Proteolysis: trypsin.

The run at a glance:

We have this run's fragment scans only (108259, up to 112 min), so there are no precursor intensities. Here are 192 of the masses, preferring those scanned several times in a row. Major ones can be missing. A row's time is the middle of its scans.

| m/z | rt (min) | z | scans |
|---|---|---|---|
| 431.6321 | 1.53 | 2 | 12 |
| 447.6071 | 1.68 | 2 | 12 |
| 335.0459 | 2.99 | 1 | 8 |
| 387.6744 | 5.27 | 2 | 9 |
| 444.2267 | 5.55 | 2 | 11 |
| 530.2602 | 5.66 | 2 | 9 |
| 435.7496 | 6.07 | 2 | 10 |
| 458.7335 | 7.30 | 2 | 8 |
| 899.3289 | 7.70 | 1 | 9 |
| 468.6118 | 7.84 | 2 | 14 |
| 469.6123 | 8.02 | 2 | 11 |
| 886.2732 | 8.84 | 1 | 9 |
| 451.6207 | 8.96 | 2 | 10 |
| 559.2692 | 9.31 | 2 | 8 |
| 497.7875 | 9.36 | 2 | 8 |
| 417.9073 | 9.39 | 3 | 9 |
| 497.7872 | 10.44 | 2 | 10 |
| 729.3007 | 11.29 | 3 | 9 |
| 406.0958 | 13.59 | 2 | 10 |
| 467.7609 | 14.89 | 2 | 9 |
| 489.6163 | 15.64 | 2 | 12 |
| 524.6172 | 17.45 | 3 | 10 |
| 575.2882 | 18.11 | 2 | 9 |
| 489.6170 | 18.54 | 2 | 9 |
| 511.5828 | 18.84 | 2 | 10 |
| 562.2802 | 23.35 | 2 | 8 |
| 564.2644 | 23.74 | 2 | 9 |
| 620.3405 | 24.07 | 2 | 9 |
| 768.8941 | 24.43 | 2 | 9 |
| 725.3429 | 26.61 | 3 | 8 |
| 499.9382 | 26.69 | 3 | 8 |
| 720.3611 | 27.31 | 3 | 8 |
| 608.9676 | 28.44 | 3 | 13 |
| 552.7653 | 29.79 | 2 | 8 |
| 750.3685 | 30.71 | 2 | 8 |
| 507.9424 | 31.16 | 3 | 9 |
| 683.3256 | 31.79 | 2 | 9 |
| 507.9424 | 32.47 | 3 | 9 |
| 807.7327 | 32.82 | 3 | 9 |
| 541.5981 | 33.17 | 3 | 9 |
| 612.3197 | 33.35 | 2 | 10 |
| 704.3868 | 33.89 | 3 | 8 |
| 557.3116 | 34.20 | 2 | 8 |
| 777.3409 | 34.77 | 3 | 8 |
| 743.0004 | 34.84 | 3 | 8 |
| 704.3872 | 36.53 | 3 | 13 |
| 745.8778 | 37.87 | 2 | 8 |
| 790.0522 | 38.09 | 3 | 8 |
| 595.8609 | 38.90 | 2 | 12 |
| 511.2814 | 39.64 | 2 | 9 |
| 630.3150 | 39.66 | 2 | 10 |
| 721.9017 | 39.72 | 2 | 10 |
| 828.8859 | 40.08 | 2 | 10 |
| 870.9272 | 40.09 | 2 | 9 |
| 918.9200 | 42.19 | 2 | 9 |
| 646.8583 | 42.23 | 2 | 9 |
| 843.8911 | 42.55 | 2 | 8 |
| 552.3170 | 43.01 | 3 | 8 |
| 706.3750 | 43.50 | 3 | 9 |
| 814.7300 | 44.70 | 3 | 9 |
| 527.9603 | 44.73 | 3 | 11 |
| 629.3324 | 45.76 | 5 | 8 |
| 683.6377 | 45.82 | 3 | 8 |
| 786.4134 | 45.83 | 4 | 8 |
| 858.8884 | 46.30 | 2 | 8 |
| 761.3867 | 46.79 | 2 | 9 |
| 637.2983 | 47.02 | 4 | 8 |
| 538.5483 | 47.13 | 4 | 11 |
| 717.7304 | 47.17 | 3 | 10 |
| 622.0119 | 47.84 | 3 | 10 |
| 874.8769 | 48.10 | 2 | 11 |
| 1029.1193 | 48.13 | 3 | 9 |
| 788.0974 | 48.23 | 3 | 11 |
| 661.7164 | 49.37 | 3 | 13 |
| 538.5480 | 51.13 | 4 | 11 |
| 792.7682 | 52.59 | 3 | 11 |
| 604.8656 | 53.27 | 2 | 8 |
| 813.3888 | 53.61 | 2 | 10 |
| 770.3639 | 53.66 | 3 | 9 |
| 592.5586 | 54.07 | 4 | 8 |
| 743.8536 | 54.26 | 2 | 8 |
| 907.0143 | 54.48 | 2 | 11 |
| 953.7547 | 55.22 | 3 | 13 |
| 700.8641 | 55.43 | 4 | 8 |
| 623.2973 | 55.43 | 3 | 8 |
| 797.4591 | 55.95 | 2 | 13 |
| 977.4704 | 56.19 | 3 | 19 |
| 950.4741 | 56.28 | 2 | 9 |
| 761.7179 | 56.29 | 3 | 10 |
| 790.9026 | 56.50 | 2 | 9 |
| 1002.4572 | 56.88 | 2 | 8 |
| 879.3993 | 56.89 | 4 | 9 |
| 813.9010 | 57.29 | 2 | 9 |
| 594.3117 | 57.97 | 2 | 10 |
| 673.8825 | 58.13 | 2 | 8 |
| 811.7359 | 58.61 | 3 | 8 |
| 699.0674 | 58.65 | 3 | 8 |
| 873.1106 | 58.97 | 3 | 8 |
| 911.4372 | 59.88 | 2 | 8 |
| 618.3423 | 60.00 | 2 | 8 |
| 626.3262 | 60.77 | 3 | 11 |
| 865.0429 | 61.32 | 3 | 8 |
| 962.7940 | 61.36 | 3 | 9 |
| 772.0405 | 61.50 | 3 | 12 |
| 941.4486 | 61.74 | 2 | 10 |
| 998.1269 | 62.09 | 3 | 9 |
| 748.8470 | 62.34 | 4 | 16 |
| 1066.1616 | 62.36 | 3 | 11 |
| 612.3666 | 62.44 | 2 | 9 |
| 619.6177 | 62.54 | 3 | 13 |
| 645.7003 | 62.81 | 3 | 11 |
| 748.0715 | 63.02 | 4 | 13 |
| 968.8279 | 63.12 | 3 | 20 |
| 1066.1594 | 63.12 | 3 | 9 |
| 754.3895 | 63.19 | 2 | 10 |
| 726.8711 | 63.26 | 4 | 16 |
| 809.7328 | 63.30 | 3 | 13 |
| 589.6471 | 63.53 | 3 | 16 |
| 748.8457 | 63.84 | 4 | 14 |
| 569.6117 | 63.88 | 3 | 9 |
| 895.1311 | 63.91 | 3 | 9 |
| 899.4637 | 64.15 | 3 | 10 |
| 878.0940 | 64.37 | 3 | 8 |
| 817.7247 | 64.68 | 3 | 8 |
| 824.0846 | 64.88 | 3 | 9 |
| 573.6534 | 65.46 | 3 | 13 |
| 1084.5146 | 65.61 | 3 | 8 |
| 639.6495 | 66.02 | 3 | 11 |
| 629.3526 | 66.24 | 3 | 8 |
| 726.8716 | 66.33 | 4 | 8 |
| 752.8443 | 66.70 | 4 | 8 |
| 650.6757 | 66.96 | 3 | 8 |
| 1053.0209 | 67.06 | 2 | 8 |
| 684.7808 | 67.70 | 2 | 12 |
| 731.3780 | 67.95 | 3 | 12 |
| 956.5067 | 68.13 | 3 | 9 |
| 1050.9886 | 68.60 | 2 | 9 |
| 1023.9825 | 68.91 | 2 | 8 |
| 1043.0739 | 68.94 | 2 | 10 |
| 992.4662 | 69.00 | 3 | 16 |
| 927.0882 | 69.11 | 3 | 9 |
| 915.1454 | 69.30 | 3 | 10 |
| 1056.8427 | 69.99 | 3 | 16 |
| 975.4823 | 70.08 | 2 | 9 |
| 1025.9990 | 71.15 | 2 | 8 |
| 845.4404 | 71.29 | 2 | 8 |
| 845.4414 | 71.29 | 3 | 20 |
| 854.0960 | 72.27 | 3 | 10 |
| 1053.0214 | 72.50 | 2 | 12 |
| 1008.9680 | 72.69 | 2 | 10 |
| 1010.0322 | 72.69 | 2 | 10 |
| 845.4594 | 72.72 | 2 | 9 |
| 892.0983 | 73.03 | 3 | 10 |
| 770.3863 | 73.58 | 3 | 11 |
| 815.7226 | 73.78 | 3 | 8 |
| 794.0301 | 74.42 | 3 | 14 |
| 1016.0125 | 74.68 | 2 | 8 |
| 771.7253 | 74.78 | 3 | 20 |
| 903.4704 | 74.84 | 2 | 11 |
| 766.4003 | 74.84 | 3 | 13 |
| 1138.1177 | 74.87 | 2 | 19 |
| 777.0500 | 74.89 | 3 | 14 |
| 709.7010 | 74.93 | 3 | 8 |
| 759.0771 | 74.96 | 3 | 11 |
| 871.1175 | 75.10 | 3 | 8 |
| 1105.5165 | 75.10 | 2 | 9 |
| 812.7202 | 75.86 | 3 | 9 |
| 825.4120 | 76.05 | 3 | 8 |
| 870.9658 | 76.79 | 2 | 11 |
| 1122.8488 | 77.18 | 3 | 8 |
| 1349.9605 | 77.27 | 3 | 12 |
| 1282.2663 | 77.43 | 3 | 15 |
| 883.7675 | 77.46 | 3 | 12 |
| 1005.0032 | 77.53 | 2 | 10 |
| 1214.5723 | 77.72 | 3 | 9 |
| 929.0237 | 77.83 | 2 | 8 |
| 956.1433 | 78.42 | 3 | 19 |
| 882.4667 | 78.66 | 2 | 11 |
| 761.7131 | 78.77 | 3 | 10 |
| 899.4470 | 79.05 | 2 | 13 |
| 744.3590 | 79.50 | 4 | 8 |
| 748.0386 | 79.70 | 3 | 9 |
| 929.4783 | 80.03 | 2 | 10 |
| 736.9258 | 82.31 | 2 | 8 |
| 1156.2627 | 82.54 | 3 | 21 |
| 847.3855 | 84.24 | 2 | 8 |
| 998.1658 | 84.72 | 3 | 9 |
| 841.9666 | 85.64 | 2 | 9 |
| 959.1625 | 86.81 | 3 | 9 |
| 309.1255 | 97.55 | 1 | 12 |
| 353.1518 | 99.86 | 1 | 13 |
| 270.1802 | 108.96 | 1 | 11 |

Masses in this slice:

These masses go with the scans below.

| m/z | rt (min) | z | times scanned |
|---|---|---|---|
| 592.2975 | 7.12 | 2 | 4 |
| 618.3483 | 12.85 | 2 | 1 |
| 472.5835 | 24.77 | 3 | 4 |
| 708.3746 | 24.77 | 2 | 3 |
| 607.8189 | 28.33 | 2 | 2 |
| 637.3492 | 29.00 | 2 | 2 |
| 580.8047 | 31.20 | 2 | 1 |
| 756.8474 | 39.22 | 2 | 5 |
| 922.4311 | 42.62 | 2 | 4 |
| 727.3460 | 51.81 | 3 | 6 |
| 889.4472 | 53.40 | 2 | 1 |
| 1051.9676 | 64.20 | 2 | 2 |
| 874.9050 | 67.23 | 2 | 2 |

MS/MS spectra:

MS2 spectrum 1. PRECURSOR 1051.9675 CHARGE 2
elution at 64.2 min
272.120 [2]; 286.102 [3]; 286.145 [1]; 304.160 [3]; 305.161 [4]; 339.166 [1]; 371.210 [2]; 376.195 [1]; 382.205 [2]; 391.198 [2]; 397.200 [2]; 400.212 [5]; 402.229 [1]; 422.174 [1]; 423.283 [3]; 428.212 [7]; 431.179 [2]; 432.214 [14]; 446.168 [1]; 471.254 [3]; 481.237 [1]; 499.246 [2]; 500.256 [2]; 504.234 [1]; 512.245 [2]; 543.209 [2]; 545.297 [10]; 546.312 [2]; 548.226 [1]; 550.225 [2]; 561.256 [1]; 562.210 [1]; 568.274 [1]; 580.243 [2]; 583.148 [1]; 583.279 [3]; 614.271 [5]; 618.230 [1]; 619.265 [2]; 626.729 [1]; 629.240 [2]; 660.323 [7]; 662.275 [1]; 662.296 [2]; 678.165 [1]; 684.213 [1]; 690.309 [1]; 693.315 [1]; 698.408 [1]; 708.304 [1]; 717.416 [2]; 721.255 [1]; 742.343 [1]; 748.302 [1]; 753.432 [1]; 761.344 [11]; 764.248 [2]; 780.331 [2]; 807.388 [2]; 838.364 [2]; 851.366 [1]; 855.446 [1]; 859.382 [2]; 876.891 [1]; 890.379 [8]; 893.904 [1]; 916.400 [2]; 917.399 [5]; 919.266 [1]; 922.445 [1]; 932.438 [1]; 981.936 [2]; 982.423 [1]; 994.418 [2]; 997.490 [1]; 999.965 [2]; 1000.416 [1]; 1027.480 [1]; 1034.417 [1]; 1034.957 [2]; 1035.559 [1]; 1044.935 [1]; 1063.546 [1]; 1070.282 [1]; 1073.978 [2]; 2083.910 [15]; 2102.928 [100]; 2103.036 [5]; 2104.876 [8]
What it could be:
#1 AAEGVADFEYENFDLGAER (0.99)
Ion assignments:
b3 272.120
y2-H2O 286.145
y2 304.160
a5 400.212
b5 428.212
y4 432.214
a6 471.254
b6-H2O 481.237
b6 499.246
y5 545.297
b7 614.271
y6 660.323
b8 761.344
y7 807.388
y14++ 838.364
b9 890.379
y16++ 916.400

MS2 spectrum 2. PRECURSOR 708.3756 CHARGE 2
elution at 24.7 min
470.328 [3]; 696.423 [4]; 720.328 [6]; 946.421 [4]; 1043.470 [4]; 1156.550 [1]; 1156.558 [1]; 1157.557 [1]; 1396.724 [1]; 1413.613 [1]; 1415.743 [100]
What it could be:
#1 AFTERDPEPIIK (0.45)
#2 AFTERDPEPILK (0.45)
Ion assignments, taking the likeliest candidate:
y4 470.328
y6 696.423
b6 720.328
b8 946.421
b9 1043.470
b10 1156.558
b10 isotope 1157.557
precursor 1415.743

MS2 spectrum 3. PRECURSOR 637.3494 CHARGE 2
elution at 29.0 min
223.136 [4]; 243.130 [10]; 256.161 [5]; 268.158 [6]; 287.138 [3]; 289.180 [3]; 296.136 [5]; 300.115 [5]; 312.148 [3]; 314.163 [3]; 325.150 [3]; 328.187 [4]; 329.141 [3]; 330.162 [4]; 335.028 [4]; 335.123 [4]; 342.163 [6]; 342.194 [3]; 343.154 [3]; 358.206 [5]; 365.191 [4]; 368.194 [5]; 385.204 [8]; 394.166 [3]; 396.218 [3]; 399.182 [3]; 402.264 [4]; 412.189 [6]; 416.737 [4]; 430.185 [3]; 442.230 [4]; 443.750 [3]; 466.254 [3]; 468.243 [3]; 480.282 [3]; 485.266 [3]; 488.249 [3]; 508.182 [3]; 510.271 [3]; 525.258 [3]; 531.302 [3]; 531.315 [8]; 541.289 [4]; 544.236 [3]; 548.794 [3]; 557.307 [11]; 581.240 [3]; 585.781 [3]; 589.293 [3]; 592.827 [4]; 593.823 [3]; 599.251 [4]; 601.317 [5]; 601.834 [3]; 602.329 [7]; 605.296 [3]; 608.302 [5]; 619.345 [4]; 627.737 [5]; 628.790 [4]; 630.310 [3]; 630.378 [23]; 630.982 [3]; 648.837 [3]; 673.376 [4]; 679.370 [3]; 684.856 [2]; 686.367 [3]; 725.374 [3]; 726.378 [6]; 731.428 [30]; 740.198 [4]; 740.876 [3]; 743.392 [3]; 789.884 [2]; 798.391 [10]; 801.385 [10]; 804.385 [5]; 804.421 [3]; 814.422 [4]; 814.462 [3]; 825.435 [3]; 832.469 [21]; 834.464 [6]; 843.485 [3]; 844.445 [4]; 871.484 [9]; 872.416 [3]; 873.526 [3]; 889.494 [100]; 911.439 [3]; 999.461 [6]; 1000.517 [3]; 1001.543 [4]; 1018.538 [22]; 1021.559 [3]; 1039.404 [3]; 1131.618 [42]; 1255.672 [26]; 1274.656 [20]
What it could be:
#1 AAIEGTTVEIAAK (0.99)
Ion assignments:
b3 256.161
y3 289.180
int TVE 330.162
b4 385.204
y4 402.264
y8++ 416.737
b5 442.230
b6-H2O 525.258
y5 531.315
y11-H2O++ 557.307
y12-H2O++ 592.827
y12++ 601.834
y6 630.378
b8-H2O 725.374
y7 731.428
b8 743.392
y8-H2O 814.462
y8 832.469
y9-H2O 871.484
b9 872.416
y9 889.494
y10-H2O 1000.517
y10 1018.538
y11 1131.618

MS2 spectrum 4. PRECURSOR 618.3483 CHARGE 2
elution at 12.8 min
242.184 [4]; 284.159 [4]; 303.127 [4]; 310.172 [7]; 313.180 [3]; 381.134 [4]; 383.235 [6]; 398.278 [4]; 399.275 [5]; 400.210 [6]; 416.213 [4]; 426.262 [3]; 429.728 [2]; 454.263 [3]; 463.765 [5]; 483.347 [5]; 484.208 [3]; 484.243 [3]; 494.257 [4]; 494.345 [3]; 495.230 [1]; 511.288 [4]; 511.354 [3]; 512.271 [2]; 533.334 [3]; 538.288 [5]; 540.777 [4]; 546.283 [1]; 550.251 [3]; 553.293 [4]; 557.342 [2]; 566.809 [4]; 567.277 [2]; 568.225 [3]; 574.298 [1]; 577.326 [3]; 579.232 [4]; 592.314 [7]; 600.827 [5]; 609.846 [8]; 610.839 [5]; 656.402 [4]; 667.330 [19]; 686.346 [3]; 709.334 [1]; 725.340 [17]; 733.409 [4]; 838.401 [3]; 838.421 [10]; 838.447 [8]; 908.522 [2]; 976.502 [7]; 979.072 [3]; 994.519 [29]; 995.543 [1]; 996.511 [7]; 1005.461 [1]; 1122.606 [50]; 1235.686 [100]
What it could be:
#1 LKGVIGTQEYK (0.99)
Ion assignments:
b2 242.184
y2 310.172
b4 398.278
b9++ 463.765
b5 511.354
y4-NH3 550.251
y10-NH3++ 553.293
y4 567.277
precursor-NH3++ 609.846
y6 725.340
y7 838.421
b9-H2O 908.522
y9-H2O 976.502
y9 994.519
y10 1122.606
precursor 1235.686

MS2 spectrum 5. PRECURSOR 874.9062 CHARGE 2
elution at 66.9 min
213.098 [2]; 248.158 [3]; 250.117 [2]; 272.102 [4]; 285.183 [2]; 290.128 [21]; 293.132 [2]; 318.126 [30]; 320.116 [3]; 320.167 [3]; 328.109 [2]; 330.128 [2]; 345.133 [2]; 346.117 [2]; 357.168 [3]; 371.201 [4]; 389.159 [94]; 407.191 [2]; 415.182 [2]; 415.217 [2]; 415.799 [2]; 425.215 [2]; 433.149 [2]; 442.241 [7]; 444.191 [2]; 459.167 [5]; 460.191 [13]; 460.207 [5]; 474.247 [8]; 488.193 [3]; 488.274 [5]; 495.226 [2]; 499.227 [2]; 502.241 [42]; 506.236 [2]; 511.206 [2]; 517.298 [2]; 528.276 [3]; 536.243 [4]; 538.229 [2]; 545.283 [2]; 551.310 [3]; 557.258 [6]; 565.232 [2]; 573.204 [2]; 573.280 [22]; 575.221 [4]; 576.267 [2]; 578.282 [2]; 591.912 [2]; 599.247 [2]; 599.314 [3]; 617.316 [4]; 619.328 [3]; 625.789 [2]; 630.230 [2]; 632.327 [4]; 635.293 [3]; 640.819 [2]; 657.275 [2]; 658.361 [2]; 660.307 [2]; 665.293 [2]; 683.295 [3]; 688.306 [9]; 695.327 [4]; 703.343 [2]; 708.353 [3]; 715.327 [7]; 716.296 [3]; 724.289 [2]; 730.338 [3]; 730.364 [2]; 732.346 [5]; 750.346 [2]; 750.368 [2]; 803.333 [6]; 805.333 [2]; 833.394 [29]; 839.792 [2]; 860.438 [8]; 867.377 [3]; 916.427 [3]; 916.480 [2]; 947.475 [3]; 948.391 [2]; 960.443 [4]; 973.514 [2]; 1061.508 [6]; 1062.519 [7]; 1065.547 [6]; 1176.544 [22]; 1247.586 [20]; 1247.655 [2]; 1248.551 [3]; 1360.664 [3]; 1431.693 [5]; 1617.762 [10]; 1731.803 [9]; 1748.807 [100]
What it could be:
#1 MWAIADDITDEEAIR (0.99)
Ion assignments:
a2 290.128
b2 318.126
int EEA 330.128
b3 389.159
int IADD 415.182
int WAIA 442.241
a4 474.247
y4 488.274
b4 502.241
a5 545.283
b5 573.280
y5-H2O 599.314
y5 617.316
b6 688.306
y6-NH3 715.327
y6 732.346
b7 803.333
y7 833.394
b8 916.427
y9 1061.508
y9 isotope 1062.519
y10 1176.544
y11 1247.586
y12 1360.664
y13 1431.693
y14 1617.762
precursor 1748.807

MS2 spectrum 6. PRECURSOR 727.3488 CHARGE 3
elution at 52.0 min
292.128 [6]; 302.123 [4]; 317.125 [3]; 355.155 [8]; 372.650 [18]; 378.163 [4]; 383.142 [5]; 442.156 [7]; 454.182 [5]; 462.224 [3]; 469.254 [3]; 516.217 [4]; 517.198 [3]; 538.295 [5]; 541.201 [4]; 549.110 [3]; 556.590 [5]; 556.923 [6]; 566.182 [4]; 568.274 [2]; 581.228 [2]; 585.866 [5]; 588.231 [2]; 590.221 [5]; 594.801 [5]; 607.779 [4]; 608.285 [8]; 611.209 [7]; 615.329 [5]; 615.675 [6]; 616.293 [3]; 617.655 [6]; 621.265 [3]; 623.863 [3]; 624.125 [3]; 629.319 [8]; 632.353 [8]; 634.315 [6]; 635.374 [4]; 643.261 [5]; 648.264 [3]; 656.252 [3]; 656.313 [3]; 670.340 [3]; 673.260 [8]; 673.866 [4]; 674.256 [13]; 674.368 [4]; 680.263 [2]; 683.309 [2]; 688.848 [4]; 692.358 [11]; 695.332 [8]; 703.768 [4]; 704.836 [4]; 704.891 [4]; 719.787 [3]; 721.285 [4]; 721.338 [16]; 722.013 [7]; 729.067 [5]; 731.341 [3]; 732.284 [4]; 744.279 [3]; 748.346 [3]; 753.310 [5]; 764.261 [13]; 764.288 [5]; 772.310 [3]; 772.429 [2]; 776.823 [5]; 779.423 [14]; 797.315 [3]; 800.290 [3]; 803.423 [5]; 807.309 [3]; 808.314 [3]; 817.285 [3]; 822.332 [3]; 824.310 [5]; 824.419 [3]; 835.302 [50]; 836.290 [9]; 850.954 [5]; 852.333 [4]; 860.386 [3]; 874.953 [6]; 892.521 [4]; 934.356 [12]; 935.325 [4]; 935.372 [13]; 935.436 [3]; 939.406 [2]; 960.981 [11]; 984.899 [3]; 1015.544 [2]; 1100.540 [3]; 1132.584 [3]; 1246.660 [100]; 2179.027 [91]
What it could be:
#1 HSYESC[+57.0215]AVPQELFDEIKK (0.90)
Ion assignments:
b9++ 516.217
b4 517.198
y5-NH3 615.329
y5 632.353
precursor-H2O+++ 721.338
b6 764.261
y6 779.423
b7-H2O 817.285
b7 835.302
y7 892.521
b8 934.356
y9-NH3 1132.584
y10 1246.660

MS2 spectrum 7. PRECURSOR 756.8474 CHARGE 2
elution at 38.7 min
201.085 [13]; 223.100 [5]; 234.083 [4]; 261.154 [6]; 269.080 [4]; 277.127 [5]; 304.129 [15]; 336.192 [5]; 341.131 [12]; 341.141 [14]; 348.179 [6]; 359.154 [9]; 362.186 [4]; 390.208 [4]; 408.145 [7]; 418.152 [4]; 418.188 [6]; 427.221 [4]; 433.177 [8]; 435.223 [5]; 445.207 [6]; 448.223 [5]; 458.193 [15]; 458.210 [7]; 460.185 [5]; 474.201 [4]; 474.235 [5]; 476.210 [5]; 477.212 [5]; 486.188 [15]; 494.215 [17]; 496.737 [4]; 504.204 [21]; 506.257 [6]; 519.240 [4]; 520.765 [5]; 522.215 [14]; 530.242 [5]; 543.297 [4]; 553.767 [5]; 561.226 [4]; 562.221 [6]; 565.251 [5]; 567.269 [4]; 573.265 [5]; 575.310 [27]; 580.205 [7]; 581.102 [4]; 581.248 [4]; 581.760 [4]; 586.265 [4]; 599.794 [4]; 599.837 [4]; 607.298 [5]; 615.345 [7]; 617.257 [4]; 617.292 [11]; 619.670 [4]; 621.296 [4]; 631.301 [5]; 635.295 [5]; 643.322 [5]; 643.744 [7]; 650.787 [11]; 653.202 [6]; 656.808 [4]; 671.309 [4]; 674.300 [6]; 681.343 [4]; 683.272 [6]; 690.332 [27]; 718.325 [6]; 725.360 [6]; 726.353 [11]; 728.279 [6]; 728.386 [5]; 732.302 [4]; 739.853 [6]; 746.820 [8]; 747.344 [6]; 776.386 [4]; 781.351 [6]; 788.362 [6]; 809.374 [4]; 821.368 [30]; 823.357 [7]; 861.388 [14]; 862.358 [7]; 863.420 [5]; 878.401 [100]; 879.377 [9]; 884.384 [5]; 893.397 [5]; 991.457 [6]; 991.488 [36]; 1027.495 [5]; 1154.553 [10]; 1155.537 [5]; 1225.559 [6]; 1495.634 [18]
What it could be:
#1 EAASYLGMDLNNSK (0.99)
Ion assignments:
b2 201.085
b4-H2O 341.141
y3 348.179
b4 359.154
int ASYL 435.223
y4-NH3 445.207
int MDLN 474.201
b5-H2O 504.204
b5 522.215
y5 575.310
b6-H2O 617.292
y11++ 621.296
b6 635.295
y12++ 656.808
b7-H2O 674.300
y6 690.332
y7 821.368
b8 823.357
y8-NH3 861.388
y8 878.401
y9 991.488
y10 1154.553

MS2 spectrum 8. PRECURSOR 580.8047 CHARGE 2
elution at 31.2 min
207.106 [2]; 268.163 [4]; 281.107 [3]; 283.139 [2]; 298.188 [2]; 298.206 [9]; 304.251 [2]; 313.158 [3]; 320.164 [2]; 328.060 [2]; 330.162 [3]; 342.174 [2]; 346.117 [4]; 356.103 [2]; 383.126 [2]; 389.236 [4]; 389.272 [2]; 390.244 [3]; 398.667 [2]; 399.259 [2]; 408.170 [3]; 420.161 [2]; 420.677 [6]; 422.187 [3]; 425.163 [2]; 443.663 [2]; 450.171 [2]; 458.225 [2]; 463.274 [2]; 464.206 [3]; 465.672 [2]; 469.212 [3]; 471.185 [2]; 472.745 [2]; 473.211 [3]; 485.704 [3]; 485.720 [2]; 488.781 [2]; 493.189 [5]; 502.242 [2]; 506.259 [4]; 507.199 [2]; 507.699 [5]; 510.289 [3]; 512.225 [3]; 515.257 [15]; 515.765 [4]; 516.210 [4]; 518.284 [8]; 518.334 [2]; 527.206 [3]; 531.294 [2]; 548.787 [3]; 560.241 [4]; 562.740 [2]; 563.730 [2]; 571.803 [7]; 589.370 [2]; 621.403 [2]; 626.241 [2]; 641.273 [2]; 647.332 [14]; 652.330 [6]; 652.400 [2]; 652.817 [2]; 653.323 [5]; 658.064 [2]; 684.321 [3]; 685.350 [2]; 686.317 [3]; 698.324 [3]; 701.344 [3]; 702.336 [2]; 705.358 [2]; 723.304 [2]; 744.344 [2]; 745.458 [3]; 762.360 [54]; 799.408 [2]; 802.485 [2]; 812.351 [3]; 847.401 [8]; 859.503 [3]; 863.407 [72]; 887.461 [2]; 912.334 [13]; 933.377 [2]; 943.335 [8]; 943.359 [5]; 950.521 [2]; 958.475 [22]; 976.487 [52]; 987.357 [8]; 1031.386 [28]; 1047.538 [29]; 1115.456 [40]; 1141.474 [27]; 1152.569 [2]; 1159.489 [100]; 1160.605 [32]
What it could be:
#1 IALTDEEITR (0.90)
Ion assignments:
int LTD 330.162
b4 399.259
y9-H2O++ 515.257
y4 518.284
precursor-H2O++ 571.803
y5 647.332
y6-H2O 744.344
y6 762.360
y7 863.407
y8-H2O 958.475
y8 976.487
y9 1047.538
precursor 1160.605

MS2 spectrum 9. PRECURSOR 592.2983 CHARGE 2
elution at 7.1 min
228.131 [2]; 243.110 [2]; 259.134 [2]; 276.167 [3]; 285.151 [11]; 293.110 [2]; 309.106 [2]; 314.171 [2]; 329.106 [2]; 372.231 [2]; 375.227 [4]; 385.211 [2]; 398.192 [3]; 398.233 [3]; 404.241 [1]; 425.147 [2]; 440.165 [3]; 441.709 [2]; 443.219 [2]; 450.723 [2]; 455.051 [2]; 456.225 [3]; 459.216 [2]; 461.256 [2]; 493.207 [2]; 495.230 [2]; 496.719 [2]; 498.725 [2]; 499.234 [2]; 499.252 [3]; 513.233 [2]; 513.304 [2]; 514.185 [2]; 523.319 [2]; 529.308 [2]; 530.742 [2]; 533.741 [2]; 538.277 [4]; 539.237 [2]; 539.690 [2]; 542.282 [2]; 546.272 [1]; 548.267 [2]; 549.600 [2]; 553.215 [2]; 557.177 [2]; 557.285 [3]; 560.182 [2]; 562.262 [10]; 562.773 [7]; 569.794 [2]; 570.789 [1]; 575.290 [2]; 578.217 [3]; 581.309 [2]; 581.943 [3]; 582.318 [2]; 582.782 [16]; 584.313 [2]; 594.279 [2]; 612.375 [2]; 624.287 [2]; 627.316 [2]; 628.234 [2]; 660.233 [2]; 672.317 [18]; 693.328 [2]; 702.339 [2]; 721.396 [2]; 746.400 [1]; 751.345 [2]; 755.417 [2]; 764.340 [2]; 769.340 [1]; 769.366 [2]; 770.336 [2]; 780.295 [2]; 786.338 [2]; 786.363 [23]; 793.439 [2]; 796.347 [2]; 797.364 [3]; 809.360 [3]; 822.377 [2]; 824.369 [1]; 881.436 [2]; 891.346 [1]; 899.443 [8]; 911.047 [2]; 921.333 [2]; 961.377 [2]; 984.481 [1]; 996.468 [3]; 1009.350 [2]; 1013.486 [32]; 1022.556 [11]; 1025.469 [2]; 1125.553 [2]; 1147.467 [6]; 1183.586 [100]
What it could be:
#1 AVNINC[+57.0215]HVTR (0.99)
Ion assignments:
y2-NH3 259.134
y2 276.167
b3 285.151
y3 375.227
b4 398.233
y7-NH3++ 441.709
y8-NH3++ 498.725
y9-NH3++ 548.267
b6 672.317
y6-NH3 769.340
y6 786.363
b7 809.360
y7-H2O 881.436
y7 899.443
y8-NH3 996.468
y8 1013.486
precursor 1183.586

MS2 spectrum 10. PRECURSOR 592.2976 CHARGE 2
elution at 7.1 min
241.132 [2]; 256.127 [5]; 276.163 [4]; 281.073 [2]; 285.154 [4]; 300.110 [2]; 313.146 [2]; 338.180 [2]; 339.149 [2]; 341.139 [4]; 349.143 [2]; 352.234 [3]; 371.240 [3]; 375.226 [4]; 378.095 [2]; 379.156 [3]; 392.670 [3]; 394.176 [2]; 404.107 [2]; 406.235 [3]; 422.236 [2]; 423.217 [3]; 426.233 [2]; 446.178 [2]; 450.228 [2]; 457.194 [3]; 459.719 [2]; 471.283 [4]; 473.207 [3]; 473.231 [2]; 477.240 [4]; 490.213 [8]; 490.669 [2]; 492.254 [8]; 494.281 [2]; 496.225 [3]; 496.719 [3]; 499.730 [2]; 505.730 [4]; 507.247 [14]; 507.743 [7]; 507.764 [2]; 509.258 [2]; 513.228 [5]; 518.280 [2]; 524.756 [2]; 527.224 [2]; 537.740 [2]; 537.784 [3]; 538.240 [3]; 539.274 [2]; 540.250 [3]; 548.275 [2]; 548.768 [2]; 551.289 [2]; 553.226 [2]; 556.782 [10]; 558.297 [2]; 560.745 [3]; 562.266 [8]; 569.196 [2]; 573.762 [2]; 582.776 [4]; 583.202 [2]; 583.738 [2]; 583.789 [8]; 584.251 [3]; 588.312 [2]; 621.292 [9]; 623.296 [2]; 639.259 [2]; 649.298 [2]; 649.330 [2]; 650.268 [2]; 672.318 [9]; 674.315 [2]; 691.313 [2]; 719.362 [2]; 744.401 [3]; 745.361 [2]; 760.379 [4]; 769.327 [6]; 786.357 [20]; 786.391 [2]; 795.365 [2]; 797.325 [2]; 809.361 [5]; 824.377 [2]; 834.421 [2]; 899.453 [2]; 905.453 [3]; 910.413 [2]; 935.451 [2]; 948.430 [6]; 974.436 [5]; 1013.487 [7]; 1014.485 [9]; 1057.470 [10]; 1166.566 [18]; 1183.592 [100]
Same precursor as scan 9 and at about the same time. The peaks in common include scan 9's b3, b6, b7, y2, y3, y6, y7 and y8.
What it could be:
#1 AVNINC[+57.0215]HVTR (0.99)
Ion assignments:
y2 276.163
b3 285.154
int HVT 338.180
y3 375.226
y7++ 450.228
b5-H2O 494.281
y8++ 507.247
y9-NH3++ 548.275
y9++ 556.782
precursor-NH3++ 583.789
b6 672.318
y6-NH3 769.327
y6 786.357
b7 809.361
y7 899.453
y8 1013.487
precursor 1183.592

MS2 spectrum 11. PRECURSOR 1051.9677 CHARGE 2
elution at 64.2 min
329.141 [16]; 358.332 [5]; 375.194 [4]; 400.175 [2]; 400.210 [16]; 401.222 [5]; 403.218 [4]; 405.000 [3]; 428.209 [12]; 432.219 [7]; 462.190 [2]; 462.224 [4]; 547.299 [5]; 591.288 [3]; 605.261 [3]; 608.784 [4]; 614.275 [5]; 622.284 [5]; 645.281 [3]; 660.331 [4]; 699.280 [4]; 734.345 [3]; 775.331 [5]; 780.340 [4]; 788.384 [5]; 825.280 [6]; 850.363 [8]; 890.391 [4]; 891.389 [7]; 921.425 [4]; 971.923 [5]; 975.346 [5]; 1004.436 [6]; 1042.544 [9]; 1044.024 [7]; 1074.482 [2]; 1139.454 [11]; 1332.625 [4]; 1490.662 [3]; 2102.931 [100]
The same precursor as scan 1 and at about the same time. Recurring here: that scan's b5, b7, b9, y4 and y6.
What it could be:
#1 AAEGVADFEYENFDLGAER (0.90)
Ion assignments:
b4 329.141
y3 375.194
b5 428.209
y4 432.219
b7 614.275
y6 660.331
b9 890.391
y8 921.425
y17-H2O++ 971.923

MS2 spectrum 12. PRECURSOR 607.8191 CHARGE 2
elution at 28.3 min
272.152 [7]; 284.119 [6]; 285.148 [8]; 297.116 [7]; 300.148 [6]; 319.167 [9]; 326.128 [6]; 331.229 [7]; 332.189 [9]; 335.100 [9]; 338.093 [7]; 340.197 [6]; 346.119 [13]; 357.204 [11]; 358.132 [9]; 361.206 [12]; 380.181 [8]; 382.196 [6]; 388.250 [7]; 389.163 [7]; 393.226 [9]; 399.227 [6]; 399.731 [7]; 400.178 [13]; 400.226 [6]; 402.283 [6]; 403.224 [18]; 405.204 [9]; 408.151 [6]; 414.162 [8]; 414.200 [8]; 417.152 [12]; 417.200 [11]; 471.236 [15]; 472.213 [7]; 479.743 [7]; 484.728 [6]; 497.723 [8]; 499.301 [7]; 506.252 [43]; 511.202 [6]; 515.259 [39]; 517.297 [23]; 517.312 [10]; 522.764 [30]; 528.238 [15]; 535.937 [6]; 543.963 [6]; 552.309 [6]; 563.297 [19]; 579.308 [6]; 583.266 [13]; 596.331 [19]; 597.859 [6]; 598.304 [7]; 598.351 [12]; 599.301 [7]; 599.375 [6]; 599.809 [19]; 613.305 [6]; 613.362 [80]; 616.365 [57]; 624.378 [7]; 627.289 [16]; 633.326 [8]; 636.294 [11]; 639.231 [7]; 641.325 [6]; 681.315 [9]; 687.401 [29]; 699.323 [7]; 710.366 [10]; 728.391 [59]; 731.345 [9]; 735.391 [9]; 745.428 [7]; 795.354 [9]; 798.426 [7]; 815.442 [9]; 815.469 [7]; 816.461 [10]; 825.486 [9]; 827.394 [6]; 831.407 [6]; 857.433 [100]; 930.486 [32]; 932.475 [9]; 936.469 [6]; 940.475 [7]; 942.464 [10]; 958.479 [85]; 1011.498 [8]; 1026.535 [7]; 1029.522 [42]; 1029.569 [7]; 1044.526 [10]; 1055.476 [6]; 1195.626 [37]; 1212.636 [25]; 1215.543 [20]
What it could be:
#1 ALATEDPLANAK isolated at M+1 (0.99)
Ion assignments:
y3 332.189
y4 403.224
y9-NH3++ 471.236
y9++ 479.743
y10-H2O++ 506.252
y10++ 515.259
y11-NH3++ 563.297
b6-H2O 583.266
y6-NH3 596.331
y6 613.362
y7 728.391
y8 857.433
y9-H2O 940.475
y9 958.479
y10-H2O 1011.498
y10 1029.522

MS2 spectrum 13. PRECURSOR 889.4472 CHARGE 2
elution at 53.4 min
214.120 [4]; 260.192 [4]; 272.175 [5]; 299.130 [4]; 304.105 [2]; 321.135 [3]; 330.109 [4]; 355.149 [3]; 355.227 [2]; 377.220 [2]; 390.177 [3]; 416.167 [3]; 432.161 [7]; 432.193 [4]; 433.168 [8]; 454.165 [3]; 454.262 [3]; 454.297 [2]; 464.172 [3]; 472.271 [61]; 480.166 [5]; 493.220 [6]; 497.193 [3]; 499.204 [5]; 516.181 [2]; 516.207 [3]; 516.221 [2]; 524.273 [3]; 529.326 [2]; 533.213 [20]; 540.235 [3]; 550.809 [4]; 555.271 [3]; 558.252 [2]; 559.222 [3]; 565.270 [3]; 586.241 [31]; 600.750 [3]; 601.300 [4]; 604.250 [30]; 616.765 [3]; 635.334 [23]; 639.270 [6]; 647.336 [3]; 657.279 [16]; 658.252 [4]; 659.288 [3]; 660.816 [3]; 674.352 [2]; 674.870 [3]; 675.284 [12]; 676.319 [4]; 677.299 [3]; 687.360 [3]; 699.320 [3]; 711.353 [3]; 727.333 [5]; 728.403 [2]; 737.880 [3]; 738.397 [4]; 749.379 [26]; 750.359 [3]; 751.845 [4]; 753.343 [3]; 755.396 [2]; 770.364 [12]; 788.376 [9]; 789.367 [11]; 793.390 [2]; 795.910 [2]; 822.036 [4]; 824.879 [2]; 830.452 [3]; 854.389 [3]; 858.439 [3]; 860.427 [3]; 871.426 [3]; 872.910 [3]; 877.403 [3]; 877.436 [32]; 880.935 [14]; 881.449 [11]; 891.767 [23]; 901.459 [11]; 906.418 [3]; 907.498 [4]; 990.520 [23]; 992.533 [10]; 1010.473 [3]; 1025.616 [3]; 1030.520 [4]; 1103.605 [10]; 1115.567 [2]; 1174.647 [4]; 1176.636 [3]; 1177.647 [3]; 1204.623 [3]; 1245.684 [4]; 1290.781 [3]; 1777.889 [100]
What it could be:
#1 STDQTAALLQNYPDLK (0.99)
Ion assignments:
y2 260.192
y4-H2O 454.262
y4 472.271
b5-NH3 516.181
b5 533.213
b6-H2O 586.241
b6 604.250
y5 635.334
b7-H2O 657.279
b7-NH3 658.252
b7 675.284
y13++ 737.880
y6 749.379
b8-H2O 770.364
b8 788.376
y7-NH3 860.427
y7 877.436
precursor-NH3++ 880.935
b9 901.459
y8 990.520
y9 1103.605
y10 1174.647
y11 1245.684
precursor 1777.889

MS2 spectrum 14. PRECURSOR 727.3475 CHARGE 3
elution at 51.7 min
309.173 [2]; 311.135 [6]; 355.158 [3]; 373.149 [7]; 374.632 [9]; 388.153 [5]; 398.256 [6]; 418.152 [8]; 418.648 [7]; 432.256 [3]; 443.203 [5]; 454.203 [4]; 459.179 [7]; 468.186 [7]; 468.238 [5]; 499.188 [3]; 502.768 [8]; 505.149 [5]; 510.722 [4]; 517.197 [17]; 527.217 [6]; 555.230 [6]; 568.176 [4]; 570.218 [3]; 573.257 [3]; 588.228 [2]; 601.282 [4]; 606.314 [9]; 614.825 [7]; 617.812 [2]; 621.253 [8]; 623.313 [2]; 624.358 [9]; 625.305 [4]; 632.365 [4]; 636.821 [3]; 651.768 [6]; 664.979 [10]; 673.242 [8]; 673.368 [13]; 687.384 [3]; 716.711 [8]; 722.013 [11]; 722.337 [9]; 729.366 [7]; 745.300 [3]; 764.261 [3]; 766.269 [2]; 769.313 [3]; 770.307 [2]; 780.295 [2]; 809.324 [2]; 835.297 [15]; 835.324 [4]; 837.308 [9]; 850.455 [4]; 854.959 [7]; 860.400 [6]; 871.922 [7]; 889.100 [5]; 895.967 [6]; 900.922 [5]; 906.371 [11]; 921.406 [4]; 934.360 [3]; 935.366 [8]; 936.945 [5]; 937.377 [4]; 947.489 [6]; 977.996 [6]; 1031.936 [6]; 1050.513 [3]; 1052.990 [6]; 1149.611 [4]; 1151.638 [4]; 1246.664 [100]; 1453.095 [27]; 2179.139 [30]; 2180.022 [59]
The same precursor as scan 6 and at about the same time. The peaks in common include scan 6's b4, b6, b7, b8, y5 and y10.
What it could be:
#1 HSYESC[+57.0215]AVPQELFDEIKK (0.90)
Ion assignments:
int PQE 355.158
b3 388.153
b7++ 418.152
b4-H2O 499.188
y8-NH3++ 502.768
b4 517.197
y10-H2O++ 614.825
y5 632.365
y11++ 673.368
b6 764.261
b7 835.297
a8 906.371
b8 934.360
y9 1149.611
y10 1246.664
precursor 2180.022

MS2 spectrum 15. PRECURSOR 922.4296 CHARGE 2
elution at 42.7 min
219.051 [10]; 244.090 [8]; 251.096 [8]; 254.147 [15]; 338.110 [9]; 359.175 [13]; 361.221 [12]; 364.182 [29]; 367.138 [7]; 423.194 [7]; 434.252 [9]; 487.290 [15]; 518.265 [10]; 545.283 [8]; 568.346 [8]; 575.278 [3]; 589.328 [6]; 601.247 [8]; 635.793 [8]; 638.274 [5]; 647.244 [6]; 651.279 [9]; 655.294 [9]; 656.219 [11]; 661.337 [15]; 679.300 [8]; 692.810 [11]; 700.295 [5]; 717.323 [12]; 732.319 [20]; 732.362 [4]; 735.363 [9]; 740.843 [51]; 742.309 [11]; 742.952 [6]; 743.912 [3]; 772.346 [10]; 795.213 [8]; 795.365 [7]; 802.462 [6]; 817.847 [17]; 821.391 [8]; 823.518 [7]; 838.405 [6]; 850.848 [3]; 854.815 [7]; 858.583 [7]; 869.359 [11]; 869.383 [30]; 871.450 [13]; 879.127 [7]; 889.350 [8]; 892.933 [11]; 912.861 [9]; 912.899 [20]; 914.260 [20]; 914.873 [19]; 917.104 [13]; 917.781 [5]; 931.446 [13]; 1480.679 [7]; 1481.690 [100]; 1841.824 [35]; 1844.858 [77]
What it could be: not identified

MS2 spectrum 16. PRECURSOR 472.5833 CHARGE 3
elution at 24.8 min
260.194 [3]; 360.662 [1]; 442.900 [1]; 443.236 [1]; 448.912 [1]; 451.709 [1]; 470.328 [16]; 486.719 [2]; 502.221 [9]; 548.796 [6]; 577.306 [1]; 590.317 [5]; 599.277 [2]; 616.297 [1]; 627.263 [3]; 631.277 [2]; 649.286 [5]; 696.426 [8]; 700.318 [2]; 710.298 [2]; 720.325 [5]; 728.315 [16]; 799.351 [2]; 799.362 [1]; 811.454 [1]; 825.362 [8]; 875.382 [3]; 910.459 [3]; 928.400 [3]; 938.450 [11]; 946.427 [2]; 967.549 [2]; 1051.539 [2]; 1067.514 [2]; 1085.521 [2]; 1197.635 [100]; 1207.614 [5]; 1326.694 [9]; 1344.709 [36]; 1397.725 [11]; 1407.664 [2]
What it could be:
#1 AFTERDPEPIIK (0.50)
#2 AFTERDPEPILK (0.50)
Ion assignments, taking the likeliest candidate:
y2 260.194
b6++ 360.662
y4 470.328
int TERD 502.221
y9++ 548.796
y10-H2O++ 590.317
y6 696.426
b6 720.325
b7-H2O 799.362
y7 811.454
b8-H2O 928.400
b8 946.427
y8 967.549
y10 1197.635
y11-H2O 1326.694
y11 1344.709

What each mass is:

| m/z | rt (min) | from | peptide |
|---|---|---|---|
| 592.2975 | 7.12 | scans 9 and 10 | AVNINC[+57.0215]HVTR |
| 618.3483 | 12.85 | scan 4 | LKGVIGTQEYK |
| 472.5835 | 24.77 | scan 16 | AFTERDPEPIIK (I or L uncertain) |
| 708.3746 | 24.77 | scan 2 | AFTERDPEPIIK (I or L uncertain) |
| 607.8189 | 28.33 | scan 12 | ALATEDPLANAK isolated at M+1 |
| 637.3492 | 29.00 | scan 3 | AAIEGTTVEIAAK |
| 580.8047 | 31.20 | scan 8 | IALTDEEITR |
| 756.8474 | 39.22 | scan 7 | EAASYLGMDLNNSK |
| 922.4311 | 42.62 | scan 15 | no label |
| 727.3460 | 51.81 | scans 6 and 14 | HSYESC[+57.0215]AVPQELFDEIKK |
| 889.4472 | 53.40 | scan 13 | STDQTAALLQNYPDLK |
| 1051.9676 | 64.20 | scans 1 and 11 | AAEGVADFEYENFDLGAER |
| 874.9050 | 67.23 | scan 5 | MWAIADDITDEEAIR |